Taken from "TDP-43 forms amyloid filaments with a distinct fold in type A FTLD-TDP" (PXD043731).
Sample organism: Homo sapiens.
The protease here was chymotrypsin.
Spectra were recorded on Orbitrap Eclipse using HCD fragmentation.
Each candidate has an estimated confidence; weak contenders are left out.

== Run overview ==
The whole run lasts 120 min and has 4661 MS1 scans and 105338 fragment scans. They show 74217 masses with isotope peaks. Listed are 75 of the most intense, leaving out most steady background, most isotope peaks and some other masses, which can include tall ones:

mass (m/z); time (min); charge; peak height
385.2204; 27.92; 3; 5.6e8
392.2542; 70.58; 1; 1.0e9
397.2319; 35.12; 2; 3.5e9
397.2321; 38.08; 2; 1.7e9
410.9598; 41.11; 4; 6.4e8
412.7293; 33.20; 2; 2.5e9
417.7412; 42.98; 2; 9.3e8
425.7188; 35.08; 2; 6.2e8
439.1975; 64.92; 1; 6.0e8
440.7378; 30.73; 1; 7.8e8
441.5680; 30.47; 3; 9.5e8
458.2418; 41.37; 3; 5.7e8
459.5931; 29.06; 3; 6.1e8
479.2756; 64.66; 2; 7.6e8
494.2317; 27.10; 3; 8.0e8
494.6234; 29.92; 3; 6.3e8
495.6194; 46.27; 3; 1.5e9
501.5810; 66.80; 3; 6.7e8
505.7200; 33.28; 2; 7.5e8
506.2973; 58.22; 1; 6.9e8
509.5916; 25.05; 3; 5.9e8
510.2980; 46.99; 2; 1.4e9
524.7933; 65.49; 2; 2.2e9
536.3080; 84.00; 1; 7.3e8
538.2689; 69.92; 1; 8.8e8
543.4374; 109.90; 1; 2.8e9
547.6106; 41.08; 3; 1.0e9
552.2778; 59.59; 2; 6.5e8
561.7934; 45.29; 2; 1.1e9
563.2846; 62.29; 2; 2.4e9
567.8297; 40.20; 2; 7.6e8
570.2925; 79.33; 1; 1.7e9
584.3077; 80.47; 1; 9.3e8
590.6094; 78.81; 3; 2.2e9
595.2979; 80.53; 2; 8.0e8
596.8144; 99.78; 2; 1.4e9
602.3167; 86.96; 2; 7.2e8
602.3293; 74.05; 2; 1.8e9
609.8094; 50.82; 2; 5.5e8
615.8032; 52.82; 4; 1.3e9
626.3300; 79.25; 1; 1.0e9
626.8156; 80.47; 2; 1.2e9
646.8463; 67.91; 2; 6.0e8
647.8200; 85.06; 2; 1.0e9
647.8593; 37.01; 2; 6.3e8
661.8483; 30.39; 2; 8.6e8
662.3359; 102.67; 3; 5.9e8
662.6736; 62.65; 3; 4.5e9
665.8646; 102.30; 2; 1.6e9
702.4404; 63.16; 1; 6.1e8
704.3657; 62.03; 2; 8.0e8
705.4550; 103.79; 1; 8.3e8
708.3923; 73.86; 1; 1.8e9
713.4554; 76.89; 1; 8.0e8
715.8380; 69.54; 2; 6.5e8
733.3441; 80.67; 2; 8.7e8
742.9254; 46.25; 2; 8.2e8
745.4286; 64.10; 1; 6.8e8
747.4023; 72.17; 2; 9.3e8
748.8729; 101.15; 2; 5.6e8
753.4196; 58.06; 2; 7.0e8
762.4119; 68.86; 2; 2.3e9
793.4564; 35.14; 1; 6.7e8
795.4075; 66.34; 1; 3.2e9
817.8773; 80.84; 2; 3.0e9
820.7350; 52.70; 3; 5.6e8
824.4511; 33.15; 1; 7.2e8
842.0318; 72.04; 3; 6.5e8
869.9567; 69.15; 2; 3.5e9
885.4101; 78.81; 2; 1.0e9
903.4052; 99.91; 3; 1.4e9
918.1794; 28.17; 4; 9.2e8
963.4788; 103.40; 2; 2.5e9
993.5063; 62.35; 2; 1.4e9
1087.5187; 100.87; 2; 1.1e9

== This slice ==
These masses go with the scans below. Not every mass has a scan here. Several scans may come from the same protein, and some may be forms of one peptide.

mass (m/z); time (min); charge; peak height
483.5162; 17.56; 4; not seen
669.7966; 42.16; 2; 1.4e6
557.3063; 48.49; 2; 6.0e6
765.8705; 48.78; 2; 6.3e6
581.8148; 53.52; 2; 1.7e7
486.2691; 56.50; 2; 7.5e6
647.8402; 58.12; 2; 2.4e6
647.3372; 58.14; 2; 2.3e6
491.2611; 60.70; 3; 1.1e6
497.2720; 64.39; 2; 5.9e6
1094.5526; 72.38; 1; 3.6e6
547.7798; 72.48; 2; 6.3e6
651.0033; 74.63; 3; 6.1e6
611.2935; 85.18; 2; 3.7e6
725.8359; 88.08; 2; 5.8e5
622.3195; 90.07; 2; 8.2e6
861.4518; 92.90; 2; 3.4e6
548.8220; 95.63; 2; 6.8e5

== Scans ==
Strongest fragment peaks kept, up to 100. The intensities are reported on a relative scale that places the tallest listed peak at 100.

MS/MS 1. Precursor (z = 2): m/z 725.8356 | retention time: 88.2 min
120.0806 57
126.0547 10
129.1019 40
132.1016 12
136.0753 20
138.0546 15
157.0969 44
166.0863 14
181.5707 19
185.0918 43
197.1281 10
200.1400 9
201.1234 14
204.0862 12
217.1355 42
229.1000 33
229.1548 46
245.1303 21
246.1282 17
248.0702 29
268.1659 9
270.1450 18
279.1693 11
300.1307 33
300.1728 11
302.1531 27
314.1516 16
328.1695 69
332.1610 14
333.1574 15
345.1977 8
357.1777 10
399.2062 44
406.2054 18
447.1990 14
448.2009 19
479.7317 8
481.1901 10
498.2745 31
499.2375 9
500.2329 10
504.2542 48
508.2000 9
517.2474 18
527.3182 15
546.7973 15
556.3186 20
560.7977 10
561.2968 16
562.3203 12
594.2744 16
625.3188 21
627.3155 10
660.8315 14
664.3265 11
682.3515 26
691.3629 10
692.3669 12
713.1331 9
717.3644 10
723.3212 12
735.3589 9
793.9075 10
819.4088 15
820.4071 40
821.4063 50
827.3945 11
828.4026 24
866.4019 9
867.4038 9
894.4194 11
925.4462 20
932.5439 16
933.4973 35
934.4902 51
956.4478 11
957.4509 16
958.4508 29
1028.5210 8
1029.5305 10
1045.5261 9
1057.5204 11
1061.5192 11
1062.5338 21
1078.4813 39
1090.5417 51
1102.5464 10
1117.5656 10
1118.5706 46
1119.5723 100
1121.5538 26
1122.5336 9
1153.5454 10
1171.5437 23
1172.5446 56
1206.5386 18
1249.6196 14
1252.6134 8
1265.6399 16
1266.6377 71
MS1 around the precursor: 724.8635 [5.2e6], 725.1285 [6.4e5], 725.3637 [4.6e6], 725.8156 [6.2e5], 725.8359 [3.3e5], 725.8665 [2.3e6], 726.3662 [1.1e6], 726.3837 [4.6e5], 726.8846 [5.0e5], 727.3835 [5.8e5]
Candidates: {"MIGAPDMAFPRMN": 0.90}
Protein: Cytochrome c oxidase subunit 1 (MT-CO1, P00395)
Annotation: 120.0806 [imm(F)], 217.1355 [a_2], 245.1303 [b_2], 302.1531 [b_3], 500.2329 [y_4-17], 664.3265 [y_5], 735.3589 [y_6], 866.4019 [y_7], 867.4038 [y_7 iso1], 1078.4813 [y_9], 1206.5386 [y_11]

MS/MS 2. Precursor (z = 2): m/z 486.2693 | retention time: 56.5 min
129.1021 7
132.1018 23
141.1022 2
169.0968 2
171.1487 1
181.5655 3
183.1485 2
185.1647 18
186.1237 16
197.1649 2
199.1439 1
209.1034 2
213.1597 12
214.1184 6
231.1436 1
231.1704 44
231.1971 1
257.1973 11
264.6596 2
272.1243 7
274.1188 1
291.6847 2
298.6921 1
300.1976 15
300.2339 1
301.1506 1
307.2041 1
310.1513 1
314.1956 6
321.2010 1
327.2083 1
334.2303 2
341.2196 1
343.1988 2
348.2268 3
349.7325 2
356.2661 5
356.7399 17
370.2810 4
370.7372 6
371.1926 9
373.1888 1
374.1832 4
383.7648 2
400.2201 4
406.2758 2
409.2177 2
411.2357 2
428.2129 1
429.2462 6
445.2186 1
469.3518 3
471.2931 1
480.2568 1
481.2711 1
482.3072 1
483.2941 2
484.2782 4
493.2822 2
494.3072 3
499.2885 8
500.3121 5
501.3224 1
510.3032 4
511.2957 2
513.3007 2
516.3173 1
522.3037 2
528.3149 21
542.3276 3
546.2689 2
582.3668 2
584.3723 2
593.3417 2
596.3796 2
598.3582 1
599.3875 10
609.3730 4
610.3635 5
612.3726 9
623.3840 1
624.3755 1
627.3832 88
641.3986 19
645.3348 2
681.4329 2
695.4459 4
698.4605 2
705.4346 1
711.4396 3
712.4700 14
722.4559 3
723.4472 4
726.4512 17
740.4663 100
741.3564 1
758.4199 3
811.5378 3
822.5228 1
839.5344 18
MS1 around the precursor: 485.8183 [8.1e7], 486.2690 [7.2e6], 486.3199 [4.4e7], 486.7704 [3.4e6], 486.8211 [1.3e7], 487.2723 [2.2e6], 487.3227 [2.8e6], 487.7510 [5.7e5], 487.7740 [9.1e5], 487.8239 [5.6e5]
Candidates: {"NVIVTAHAF": 0.90}
Protein: Cytochrome c oxidase subunit 1 (MT-CO1, P00395)
Annotation: 186.1237 [a_2], 214.1184 [b_2], 327.2083 [b_3], 374.1832 [y_3], 429.2462 [y_8^2], 445.2186 [y_4], 546.2689 [y_5], 598.3582 [b_6], 645.3348 [y_6], 758.4199 [y_7]

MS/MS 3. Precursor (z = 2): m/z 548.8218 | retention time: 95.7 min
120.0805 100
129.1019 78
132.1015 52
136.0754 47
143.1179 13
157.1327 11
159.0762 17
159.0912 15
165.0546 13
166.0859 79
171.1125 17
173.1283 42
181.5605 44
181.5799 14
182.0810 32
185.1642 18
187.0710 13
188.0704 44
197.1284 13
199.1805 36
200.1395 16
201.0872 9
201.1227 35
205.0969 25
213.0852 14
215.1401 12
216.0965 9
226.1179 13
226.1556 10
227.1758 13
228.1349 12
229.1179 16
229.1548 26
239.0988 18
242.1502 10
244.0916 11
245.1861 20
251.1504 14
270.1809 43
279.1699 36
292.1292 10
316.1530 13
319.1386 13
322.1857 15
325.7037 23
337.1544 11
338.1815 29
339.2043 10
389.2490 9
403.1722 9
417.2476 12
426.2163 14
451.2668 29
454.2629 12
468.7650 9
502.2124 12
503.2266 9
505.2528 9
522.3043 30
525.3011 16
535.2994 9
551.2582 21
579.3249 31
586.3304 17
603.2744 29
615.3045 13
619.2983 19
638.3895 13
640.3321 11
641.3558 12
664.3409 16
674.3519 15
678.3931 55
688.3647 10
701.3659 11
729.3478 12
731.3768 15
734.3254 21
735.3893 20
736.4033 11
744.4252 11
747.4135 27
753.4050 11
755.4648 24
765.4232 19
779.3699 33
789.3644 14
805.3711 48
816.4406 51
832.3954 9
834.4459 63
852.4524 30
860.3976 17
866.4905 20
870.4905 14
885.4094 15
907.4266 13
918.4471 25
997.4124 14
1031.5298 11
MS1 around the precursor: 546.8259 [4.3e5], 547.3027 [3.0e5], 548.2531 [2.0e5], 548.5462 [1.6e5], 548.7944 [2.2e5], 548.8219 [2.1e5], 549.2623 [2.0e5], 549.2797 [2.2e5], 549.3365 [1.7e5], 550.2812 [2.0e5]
Candidates: {"SLHLAGVSSIL": 0.99}
Protein: Cytochrome c oxidase subunit 1 (MT-CO1, P00395)
Annotation: 132.1015 [y_1], 173.1283 [a_2], 201.1227 [b_2], 227.1758 [y_2-18], 228.1349 [int(AGV)], 242.1502 [int(LAG)], 245.1861 [y_2], 322.1857 [int(HLA)], 338.1815 [b_3], 451.2668 [b_4], 522.3043 [b_5], 579.3249 [b_6], 678.3931 [b_7], 747.4135 [b_8-18], 765.4232 [b_8], 834.4459 [b_9-18], 852.4524 [b_9]

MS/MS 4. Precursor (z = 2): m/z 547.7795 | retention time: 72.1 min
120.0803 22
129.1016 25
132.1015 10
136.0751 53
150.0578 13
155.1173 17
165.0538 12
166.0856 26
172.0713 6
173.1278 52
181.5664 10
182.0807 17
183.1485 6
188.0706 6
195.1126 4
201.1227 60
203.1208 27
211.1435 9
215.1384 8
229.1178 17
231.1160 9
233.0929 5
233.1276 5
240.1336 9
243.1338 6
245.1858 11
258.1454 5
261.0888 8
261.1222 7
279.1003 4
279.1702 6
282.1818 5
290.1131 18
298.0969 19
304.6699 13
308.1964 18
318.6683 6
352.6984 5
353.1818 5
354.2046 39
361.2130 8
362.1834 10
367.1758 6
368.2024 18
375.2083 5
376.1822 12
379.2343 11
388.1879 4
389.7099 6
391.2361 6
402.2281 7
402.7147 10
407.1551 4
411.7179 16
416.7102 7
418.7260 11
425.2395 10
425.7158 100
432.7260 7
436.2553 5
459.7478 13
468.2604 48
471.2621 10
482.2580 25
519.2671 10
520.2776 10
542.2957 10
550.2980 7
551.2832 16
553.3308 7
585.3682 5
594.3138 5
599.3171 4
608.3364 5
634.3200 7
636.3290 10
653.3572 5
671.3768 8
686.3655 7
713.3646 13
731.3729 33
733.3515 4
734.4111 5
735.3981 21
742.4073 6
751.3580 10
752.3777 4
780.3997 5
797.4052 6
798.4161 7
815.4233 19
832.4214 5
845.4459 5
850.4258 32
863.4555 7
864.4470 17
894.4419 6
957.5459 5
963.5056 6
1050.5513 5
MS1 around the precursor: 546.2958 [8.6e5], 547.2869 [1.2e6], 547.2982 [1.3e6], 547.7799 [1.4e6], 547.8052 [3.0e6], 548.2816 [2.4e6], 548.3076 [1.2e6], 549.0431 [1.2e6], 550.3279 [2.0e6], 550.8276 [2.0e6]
Candidates: {"TVYPPLAGNY": 0.99}
Protein: Cytochrome c oxidase subunit 1 (MT-CO1, P00395)
Annotation: 136.0751 [imm(Y)], 173.1278 [a_2], 182.0807 [y_1], 201.1227 [b_2], 279.1003 [y_2-17], 407.1551 [y_4-17], 634.3200 [y_6], 653.3572 [b_6-18], 671.3768 [b_6], 731.3729 [y_7], 742.4073 [b_7], 894.4419 [y_8]

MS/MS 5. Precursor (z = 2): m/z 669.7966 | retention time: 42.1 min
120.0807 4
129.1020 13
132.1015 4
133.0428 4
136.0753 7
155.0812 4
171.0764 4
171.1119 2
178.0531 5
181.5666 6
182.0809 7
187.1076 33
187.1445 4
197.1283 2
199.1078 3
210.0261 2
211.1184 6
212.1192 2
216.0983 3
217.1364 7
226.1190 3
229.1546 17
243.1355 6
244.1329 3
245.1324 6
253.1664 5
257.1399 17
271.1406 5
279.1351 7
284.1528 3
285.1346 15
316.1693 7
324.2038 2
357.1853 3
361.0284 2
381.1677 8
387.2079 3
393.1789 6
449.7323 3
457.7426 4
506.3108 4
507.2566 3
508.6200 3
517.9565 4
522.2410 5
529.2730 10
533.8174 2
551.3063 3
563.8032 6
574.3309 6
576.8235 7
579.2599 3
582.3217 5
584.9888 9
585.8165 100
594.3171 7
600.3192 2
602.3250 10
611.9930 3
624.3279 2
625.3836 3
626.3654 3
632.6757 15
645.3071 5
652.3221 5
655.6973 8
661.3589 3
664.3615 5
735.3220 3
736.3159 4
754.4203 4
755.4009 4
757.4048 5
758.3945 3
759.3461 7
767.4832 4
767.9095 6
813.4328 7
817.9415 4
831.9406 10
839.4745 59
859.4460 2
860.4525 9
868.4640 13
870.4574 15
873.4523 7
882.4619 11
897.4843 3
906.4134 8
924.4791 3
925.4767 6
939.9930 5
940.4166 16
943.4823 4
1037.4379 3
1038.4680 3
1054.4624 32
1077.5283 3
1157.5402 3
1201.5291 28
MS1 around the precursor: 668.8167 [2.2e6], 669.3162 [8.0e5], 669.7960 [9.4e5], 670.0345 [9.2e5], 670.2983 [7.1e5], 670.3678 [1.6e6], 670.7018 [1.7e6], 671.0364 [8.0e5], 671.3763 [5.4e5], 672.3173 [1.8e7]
Candidates: {"HFNPRFEDGGY": 0.95}
Protein: Galectin-9 (LGALS9, O00182) (or a close relative)
Annotation: 120.0807 [imm(F)], 136.0753 [imm(Y)], 182.0809 [y_1], 257.1399 [a_2], 285.1346 [b_2], 381.1677 [b_3-18], 522.2410 [b_8^2], 579.2599 [b_10^2], 940.4166 [y_8], 1037.4379 [y_9-17], 1054.4624 [y_9], 1201.5291 [y_10]

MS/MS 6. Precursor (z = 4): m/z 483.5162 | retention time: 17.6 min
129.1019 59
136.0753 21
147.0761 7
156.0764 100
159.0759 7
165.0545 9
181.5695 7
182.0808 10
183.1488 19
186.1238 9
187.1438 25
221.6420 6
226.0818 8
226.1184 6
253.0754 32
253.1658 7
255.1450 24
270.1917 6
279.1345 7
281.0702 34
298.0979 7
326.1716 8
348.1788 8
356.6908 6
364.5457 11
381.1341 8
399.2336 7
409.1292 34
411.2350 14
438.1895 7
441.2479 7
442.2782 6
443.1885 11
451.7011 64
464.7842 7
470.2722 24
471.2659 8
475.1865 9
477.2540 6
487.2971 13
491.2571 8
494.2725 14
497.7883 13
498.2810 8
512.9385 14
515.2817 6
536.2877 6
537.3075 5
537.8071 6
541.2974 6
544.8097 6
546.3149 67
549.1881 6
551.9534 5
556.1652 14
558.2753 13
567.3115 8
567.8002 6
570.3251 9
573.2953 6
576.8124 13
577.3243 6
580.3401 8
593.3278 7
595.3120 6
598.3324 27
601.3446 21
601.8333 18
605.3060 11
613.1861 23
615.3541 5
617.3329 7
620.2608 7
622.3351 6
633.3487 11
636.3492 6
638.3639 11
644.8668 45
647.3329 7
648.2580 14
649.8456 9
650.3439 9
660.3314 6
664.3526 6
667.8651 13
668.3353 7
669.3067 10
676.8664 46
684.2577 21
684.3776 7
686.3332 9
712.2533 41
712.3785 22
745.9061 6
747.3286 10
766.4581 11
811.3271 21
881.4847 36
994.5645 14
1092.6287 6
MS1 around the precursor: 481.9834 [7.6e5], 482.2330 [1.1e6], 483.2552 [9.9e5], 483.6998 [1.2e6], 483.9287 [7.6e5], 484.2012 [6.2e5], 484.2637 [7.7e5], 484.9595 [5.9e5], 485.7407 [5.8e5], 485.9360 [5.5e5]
Candidates: {"IREAQNQPIDKARKTY": 0.99}
Protein: Cleavage stimulation factor subunit 3 (CSTF3, Q12996)
Annotation: 136.0753 [imm(Y)], 182.0808 [y_1], 253.1658 [b_2-17], 270.1917 [b_2], 326.1716 [int(PID)], 348.1788 [b_6-17^2], 356.6908 [b_6^2], 364.5457 [y_9^3], 399.2336 [b_3], 441.2479 [y_7^2], 442.2782 [a_4], 443.1885 [int(EAQN)], 470.2722 [b_4], 471.2659 [int(DKAR)], 497.7883 [y_8^2], 537.3075 [y_9-18^2], 537.8071 [y_9-17^2], 546.3149 [y_9^2], 598.3324 [b_5], 601.3446 [y_10-18^2], 601.8333 [y_10-17^2], 638.3639 [y_5], 684.3776 [a_6], 712.3785 [b_6], 766.4581 [y_6], 881.4847 [y_7], 994.5645 [y_8]

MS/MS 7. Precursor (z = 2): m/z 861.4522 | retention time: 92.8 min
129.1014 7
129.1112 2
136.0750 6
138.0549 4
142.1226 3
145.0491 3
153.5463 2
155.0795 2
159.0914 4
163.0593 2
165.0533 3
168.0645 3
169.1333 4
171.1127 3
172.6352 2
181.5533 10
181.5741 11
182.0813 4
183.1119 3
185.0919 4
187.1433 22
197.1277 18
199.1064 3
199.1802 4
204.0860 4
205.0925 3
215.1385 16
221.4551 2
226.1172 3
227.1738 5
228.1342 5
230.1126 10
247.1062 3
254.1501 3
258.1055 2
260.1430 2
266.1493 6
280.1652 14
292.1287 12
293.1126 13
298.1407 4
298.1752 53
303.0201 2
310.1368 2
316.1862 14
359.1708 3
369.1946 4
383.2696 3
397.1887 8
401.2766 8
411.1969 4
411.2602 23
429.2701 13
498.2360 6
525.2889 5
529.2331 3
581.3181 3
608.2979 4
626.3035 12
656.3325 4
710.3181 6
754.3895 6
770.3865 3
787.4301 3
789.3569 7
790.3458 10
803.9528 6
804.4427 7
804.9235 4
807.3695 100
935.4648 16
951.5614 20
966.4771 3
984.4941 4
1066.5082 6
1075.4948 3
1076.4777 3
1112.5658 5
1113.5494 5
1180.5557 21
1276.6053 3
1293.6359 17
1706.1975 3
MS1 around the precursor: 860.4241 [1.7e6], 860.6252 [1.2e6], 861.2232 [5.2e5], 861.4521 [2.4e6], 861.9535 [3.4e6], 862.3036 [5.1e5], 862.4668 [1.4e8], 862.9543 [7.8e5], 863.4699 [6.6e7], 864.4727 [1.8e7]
Candidates: {"ITTIINMKPPAMTQY": 0.99}
Protein: Cytochrome c oxidase subunit 1 (MT-CO1, P00395)
Annotation: 136.0750 [imm(Y)], 182.0813 [y_1], 187.1433 [a_2], 197.1277 [b_2-18], 199.1802 [int(II-28)], 215.1385 [b_2], 227.1738 [int(II)], 228.1342 [int(IN)], 230.1126 [int(TQ)], 260.1430 [int(MK)], 266.1493 [int(PPA)], 292.1287 [y_2-18], 293.1126 [y_2-17], 298.1752 [b_3-18], 310.1368 [y_2], 316.1862 [b_3], 397.1887 [int(PPAM)], 401.2766 [a_4], 411.2602 [b_4-18], 429.2701 [b_4], 498.2360 [int(PPAMT)], 710.3181 [y_6], 754.3895 [y_13^2], 787.4301 [b_7], 789.3569 [y_7-18], 790.3458 [y_7-17], 807.3695 [y_7], 935.4648 [y_8], 1066.5082 [y_9], 1180.5557 [y_10], 1276.6053 [y_11-17], 1293.6359 [y_11]

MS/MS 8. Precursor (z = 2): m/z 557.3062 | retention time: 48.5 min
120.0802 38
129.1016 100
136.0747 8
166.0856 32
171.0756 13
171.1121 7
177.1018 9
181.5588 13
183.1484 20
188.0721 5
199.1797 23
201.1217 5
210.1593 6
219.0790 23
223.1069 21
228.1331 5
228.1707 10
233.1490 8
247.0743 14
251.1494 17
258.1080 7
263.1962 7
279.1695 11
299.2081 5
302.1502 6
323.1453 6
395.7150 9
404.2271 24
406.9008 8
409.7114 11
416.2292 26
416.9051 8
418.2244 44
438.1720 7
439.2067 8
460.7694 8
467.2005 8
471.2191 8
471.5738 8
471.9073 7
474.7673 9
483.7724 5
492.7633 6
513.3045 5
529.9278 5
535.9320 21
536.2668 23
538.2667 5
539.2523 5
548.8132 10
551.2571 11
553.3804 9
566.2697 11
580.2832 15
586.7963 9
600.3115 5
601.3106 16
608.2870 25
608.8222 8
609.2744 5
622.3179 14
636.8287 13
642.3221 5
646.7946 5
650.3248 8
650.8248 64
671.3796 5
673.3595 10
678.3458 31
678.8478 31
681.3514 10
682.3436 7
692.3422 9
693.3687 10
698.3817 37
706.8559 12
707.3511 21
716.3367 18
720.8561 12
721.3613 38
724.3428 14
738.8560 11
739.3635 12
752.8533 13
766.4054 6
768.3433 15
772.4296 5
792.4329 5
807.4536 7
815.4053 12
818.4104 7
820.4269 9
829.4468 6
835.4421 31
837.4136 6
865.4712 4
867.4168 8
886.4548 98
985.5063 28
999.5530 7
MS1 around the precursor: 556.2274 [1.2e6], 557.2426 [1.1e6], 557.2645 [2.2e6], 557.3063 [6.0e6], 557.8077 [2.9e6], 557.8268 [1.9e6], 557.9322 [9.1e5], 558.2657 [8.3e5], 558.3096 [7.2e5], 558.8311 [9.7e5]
Candidates: {"KVAVDGQHLF": 0.99}
Protein: Galectin-9 (LGALS9, O00182)
Annotation: 120.0802 [imm(F)], 166.0856 [y_1], 210.1593 [b_2-18], 228.1707 [b_2], 279.1695 [y_2], 299.2081 [b_3], 323.1453 [int(GQH)], 409.7114 [b_8-17^2], 416.2292 [y_3], 418.2244 [b_8^2], 438.1720 [int(DGQH)], 474.7673 [b_9^2], 513.3045 [b_5], 601.3106 [y_5], 681.3514 [b_7-17], 698.3817 [b_7], 716.3367 [y_6], 815.4053 [y_7], 818.4104 [b_8-17], 835.4421 [b_8], 985.5063 [y_9]
Probable second peptide in the scan: IIGGVAARDQL, 2+, precursor 556.82. Ions: 673.3595 [y_6], 772.4296 [y_7], 829.4468 [y_8], 999.5530 [y_10]

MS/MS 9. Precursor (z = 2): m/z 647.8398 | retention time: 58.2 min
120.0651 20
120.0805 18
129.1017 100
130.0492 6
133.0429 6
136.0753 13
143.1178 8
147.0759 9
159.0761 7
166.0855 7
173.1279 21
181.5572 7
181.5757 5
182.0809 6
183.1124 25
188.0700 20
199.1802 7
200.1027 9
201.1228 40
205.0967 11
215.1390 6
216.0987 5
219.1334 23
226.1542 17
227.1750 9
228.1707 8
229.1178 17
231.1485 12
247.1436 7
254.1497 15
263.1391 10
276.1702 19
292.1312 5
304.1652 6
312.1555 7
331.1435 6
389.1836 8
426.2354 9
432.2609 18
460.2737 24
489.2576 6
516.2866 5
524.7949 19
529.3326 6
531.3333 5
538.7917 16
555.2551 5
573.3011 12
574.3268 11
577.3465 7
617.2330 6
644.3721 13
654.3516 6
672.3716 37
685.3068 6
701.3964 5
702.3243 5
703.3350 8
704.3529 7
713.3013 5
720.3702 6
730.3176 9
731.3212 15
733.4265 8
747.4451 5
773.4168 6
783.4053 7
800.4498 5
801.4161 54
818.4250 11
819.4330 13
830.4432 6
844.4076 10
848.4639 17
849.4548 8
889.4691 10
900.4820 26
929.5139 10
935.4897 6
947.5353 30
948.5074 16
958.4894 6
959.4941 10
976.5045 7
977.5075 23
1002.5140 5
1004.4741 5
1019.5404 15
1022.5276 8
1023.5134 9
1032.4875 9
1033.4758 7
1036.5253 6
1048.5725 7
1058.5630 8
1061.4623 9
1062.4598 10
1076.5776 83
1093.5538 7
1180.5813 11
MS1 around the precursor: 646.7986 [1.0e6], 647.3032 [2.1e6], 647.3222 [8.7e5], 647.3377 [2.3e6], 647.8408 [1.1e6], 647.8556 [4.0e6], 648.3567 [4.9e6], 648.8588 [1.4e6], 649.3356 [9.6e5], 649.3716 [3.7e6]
Candidates: {"ISASSDTTVKVW picked at isotope +1": 0.99}
Protein: WD repeat-containing protein 48 (WDR48, Q8TAF3)
Annotation: 173.1279 [a_2], 183.1124 [b_2-18], 201.1228 [b_2], 205.0967 [y_1], 254.1497 [b_3-18], 304.1652 [y_2], 432.2609 [y_3], 531.3333 [y_4], 733.4265 [y_6], 830.4432 [y_7-18], 844.4076 [b_9-18], 848.4639 [y_7], 935.4897 [y_8], 1022.5276 [y_9], 1093.5538 [y_10], 1180.5813 [y_11]

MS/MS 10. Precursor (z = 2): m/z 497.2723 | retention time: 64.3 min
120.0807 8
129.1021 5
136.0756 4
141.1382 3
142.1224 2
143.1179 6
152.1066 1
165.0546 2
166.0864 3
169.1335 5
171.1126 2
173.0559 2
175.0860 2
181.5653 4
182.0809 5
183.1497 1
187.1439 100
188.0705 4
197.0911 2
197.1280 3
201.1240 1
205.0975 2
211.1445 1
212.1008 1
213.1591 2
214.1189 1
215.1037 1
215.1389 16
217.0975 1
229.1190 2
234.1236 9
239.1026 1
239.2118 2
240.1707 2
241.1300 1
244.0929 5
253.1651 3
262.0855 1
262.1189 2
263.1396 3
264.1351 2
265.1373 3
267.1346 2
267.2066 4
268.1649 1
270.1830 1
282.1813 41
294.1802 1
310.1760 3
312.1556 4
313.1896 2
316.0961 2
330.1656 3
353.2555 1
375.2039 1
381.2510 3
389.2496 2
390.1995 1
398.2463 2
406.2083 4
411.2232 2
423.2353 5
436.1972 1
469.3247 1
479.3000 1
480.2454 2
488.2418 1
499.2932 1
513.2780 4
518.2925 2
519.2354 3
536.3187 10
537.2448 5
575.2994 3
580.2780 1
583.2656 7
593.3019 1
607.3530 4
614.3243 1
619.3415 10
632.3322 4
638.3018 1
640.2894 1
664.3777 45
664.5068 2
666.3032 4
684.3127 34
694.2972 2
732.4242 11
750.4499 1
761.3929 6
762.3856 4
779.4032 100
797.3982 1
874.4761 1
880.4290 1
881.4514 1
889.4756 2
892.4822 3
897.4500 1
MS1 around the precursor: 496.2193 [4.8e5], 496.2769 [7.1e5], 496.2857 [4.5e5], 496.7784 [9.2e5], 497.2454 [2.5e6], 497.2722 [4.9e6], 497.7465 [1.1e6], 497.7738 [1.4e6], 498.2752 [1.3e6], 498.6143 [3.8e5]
Candidates: {"TLDGALRTF": 0.99}
Protein: PH and SEC7 domain-containing protein 2 (PSD2, Q9BQI7)
Annotation: 120.0807 [imm(F)], 166.0864 [y_1], 173.0559 [int(DG)], 187.1439 [a_2], 197.1280 [b_2-18], 201.1240 [int(LD-28)], 215.1389 [b_2], 229.1190 [int(LD)], 244.0929 [int(DGA)], 267.1346 [y_2], 312.1556 [b_3-18], 330.1656 [b_3], 406.2083 [y_3-17], 423.2353 [y_3], 536.3187 [y_4], 607.3530 [y_5], 664.3777 [y_6], 761.3929 [y_7-18], 779.4032 [y_7], 874.4761 [y_8-18], 892.4822 [y_8]

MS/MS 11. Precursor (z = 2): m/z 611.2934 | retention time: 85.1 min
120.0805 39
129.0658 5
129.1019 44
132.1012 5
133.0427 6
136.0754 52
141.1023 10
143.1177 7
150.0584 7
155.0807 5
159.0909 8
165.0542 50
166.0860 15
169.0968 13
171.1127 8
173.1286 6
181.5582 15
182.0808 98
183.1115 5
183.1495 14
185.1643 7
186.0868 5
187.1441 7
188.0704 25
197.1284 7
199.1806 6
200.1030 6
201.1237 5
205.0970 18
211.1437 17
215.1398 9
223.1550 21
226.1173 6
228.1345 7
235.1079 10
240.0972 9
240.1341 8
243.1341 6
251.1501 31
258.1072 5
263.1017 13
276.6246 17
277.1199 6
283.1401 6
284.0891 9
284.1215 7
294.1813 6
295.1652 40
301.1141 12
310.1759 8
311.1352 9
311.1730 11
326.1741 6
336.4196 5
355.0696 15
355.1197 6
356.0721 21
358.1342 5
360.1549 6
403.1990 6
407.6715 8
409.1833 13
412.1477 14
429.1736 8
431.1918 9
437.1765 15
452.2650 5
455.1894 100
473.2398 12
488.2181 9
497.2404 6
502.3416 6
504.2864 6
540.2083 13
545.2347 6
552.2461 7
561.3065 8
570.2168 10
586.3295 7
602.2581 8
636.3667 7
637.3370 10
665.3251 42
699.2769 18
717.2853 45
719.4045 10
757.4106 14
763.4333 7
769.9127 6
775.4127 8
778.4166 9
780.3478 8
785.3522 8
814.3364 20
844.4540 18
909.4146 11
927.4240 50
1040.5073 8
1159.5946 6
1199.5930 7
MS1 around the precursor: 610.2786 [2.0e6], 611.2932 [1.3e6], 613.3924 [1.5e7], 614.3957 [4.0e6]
Candidates: {"FDPAGGGDPILY": 0.99}
Protein: Cytochrome c oxidase subunit 1 (MT-CO1, P00395)
Annotation: 120.0805 [imm(F)], 136.0754 [imm(Y)], 182.0808 [y_1], 186.0868 [int(AGG)], 226.1173 [int(PAG)], 235.1079 [a_2], 263.1017 [b_2], 283.1401 [int(PAGG)], 284.1215 [int(DPA)], 295.1652 [y_2], 360.1549 [b_3], 403.1990 [a_4], 431.1918 [b_4], 455.1894 [int(PAGGGD)], 488.2181 [b_5], 545.2347 [b_6], 602.2581 [b_7], 699.2769 [b_8-18], 717.2853 [b_8], 814.3364 [b_9], 909.4146 [b_10-18], 927.4240 [b_10], 1040.5073 [b_11]

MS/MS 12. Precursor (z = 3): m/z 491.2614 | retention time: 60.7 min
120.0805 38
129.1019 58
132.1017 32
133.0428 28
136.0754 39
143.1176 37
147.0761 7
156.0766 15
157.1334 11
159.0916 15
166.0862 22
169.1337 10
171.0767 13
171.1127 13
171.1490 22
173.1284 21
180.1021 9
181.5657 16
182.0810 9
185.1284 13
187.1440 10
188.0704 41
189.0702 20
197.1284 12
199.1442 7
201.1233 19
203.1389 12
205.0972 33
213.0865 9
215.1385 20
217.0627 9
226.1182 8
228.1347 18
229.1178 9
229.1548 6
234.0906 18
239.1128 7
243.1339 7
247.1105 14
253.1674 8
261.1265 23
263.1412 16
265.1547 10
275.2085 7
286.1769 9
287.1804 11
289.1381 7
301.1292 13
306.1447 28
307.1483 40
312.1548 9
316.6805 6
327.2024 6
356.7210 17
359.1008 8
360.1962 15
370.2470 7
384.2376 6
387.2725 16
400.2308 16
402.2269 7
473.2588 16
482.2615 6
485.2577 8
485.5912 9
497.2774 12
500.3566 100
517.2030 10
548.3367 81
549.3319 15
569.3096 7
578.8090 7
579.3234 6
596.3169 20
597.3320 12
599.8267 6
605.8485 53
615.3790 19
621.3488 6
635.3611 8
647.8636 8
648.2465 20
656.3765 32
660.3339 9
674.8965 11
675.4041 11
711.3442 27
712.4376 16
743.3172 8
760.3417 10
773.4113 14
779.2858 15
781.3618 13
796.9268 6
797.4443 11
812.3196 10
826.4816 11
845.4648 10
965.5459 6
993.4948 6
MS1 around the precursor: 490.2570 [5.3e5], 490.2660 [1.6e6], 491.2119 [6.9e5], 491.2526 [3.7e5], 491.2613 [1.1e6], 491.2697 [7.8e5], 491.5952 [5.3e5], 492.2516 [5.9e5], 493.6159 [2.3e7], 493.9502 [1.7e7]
Candidates: {"C[+57.0215]TDLRNPDIRVL": 0.99}
Protein: WD repeat-containing protein 48 (WDR48, Q8TAF3)
Annotation: 132.1017 [y_1], 133.0428 [a_1], 234.0906 [a_2], 356.7210 [y_6^2], 359.1008 [b_3-18], 370.2470 [y_3-17], 384.2376 [int(LRN)], 387.2725 [y_3], 485.2577 [prec-18^3], 485.5912 [prec-17^3], 500.3566 [y_4], 548.3367 [y_9^2], 597.3320 [y_10-17^2], 605.8485 [y_10^2], 615.3790 [y_5], 647.8636 [y_11-17^2], 656.3765 [y_11^2], 712.4376 [y_6], 743.3172 [b_6-17], 760.3417 [b_6], 826.4816 [y_7], 965.5459 [y_8-17]

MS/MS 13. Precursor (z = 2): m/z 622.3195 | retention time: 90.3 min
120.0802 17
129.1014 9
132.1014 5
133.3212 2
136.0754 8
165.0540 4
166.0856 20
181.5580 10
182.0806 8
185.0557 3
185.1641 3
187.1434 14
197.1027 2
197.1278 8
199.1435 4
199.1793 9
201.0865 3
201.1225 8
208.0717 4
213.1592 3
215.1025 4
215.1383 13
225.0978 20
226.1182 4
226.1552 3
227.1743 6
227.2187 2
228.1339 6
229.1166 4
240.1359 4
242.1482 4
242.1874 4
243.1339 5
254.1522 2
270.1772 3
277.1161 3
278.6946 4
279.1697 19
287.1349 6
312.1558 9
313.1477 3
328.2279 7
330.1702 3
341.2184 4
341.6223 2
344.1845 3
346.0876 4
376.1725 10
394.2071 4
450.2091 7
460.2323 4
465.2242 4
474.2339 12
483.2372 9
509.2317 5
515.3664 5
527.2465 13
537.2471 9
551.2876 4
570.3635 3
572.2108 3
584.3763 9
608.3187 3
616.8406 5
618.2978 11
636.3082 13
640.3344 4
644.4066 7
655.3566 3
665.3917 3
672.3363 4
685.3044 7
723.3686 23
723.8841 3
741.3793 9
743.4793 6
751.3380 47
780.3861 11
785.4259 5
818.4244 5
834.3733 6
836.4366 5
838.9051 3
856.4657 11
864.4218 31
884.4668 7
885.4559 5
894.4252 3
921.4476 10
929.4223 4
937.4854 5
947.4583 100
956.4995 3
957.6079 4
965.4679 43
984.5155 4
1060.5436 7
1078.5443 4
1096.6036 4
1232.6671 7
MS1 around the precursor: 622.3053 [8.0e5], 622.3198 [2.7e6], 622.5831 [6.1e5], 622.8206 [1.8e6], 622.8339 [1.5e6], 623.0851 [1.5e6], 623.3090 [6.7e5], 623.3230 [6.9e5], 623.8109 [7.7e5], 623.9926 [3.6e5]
Candidates: {"SHPGASVDLTIF": 0.99}
Protein: Cytochrome c oxidase subunit 1 (MT-CO1, P00395)
Annotation: 120.0802 [imm(F)], 166.0856 [y_1], 187.1434 [int(LT-28)], 197.1027 [a_2], 197.1278 [int(LT-18)], 201.1225 [int(DL-28)], 215.1025 [int(VD)], 215.1383 [int(LT)], 225.0978 [b_2], 226.1182 [int(PGA)], 229.1166 [int(DL)], 279.1697 [y_2], 313.1477 [int(PGAS)], 376.1725 [b_8^2], 450.2091 [b_5], 474.2339 [b_10-18^2], 483.2372 [b_10^2], 527.2465 [int(PGASVD)], 537.2471 [b_6], 608.3187 [y_5], 618.2978 [b_7-18], 636.3082 [b_7], 751.3380 [b_8], 864.4218 [b_9], 947.4583 [b_10-18], 965.4679 [b_10], 1060.5436 [b_11-18], 1078.5443 [b_11]
Probable second peptide in the scan: KKDVIVQDDDVDC[+57.0215]TLVEKRVL, 4+, precursor 622.58. Ions: 132.1014 [y_1], 515.3664 [y_4], 584.3763 [b_5], 644.4066 [y_5], 743.4793 [y_6], 957.6079 [y_8], 1232.6671 [y_10]

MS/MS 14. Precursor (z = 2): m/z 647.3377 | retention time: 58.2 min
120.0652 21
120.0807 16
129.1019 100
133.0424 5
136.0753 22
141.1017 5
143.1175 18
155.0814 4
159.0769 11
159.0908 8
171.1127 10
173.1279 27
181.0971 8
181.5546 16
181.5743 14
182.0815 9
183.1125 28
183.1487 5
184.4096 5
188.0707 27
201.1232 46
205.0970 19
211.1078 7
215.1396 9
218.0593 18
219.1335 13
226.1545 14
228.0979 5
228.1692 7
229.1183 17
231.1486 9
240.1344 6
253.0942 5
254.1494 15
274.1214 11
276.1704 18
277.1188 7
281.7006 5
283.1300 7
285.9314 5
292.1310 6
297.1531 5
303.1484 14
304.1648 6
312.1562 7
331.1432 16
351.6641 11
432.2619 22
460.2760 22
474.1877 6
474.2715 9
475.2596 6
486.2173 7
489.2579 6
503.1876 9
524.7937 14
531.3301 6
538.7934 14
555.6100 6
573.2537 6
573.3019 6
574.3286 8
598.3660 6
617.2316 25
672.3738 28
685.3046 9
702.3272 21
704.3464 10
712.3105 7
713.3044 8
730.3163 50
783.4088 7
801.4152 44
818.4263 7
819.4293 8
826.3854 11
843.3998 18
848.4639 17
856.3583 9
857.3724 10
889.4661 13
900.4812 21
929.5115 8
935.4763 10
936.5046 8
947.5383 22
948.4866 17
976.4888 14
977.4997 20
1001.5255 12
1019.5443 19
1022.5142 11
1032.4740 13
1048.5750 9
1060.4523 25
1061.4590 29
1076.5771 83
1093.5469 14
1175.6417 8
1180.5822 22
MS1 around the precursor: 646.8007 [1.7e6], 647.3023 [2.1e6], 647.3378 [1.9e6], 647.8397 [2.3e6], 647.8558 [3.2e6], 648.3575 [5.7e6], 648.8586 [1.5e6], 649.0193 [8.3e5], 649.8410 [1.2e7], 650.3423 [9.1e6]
Candidates: {"ISASSDTTVKVW": 0.99}
Protein: WD repeat-containing protein 48 (WDR48, Q8TAF3)
Annotation: 159.0908 [imm(W)], 173.1279 [a_2], 183.1125 [b_2-18], 201.1232 [b_2], 205.0970 [y_1], 254.1494 [b_3-18], 304.1648 [y_2], 432.2619 [y_3], 531.3301 [y_4], 848.4639 [y_7], 935.4763 [y_8], 1022.5142 [y_9], 1093.5469 [y_10], 1180.5822 [y_11]

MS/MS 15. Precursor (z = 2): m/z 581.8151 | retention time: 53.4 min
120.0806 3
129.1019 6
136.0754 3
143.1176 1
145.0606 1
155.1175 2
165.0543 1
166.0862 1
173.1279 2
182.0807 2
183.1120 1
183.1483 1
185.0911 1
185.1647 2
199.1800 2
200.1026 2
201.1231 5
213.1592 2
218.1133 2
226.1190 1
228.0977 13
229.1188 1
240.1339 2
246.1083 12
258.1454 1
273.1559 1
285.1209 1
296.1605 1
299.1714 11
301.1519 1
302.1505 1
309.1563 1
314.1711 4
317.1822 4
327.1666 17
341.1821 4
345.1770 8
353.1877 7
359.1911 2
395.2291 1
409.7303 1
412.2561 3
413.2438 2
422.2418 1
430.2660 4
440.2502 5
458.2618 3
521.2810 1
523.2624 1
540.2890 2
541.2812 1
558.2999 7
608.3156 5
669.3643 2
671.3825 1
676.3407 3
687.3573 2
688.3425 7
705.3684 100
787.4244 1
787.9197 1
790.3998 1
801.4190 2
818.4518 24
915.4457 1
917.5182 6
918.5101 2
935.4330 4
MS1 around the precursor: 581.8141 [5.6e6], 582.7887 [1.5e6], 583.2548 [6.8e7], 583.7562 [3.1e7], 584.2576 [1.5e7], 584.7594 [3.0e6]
Candidates: {"SGTVLPSAQRF": 0.99}
Protein: Galectin-9 (LGALS9, O00182) (or a close relative)
Annotation: 120.0806 [imm(F)], 145.0606 [b_2], 166.0862 [y_1], 173.1279 [int(TV-28)], 183.1120 [int(TV-18)], 185.0911 [int(PS)], 185.1647 [int(VL-28)], 200.1026 [int(AQ)], 201.1231 [int(TV)], 213.1592 [int(VL)], 218.1133 [a_3], 228.0977 [b_3-18], 240.1339 [int(GTV-18)], 246.1083 [b_3], 258.1454 [int(GTV)], 317.1822 [a_4], 327.1666 [b_4-18], 345.1770 [b_4], 353.1877 [y_6^2], 409.7303 [y_7^2], 430.2660 [a_5], 440.2502 [b_5-18], 458.2618 [b_5], 521.2810 [y_4], 540.2890 [int(PSAQR)], 608.3156 [y_5], 687.3573 [y_6-18], 688.3425 [y_6-17], 705.3684 [y_6], 801.4190 [y_7-17], 818.4518 [y_7], 917.5182 [y_8]

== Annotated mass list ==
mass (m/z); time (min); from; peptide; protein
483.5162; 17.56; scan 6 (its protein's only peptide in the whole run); IREAQNQPIDKARKTY; CSTF3 (rests on one peptide)
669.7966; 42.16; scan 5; HFNPRFEDGGY; LGALS9 (or a close relative)
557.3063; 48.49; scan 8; KVAVDGQHLF; LGALS9
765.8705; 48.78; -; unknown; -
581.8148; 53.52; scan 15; SGTVLPSAQRF; LGALS9 (or a close relative)
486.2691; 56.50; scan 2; NVIVTAHAF; MT-CO1
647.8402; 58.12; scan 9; ISASSDTTVKVW picked at isotope +1; WDR48
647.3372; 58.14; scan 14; ISASSDTTVKVW; WDR48
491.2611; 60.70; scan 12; C[+57.0215]TDLRNPDIRVL; WDR48
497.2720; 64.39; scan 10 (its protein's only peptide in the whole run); TLDGALRTF; PSD2 (rests on one peptide)
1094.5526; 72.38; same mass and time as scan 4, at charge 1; TVYPPLAGNY; MT-CO1
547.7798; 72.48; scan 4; TVYPPLAGNY; MT-CO1
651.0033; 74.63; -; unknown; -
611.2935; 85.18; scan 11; FDPAGGGDPILY; MT-CO1
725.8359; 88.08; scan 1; MIGAPDMAFPRMN; MT-CO1
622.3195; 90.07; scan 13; SHPGASVDLTIF; MT-CO1
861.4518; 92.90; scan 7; ITTIINMKPPAMTQY; MT-CO1
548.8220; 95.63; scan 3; SLHLAGVSSIL; MT-CO1

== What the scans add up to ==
- Scans 1, 2, 3, 4, 7, 11 and 13: 7 peptides of Cytochrome c oxidase subunit 1 (MT-CO1, P00395). These scans cover residues 55-63, 86-98, 127-159, 165-179 and 220-231 of its 513 residues.
- Scans 5, 8 and 15: 3 peptides of Galectin-9 (LGALS9, O00182). These scans cover residues 61-71, 244-254 and 318-327 of its 355 residues. 2 of the peptides could also come from a close relative.
- Scans 9, 12 and 14: 2 peptides of WD repeat-containing protein 48 (WDR48, Q8TAF3). These scans cover residues 91-102 and 278-289 of its 677 residues.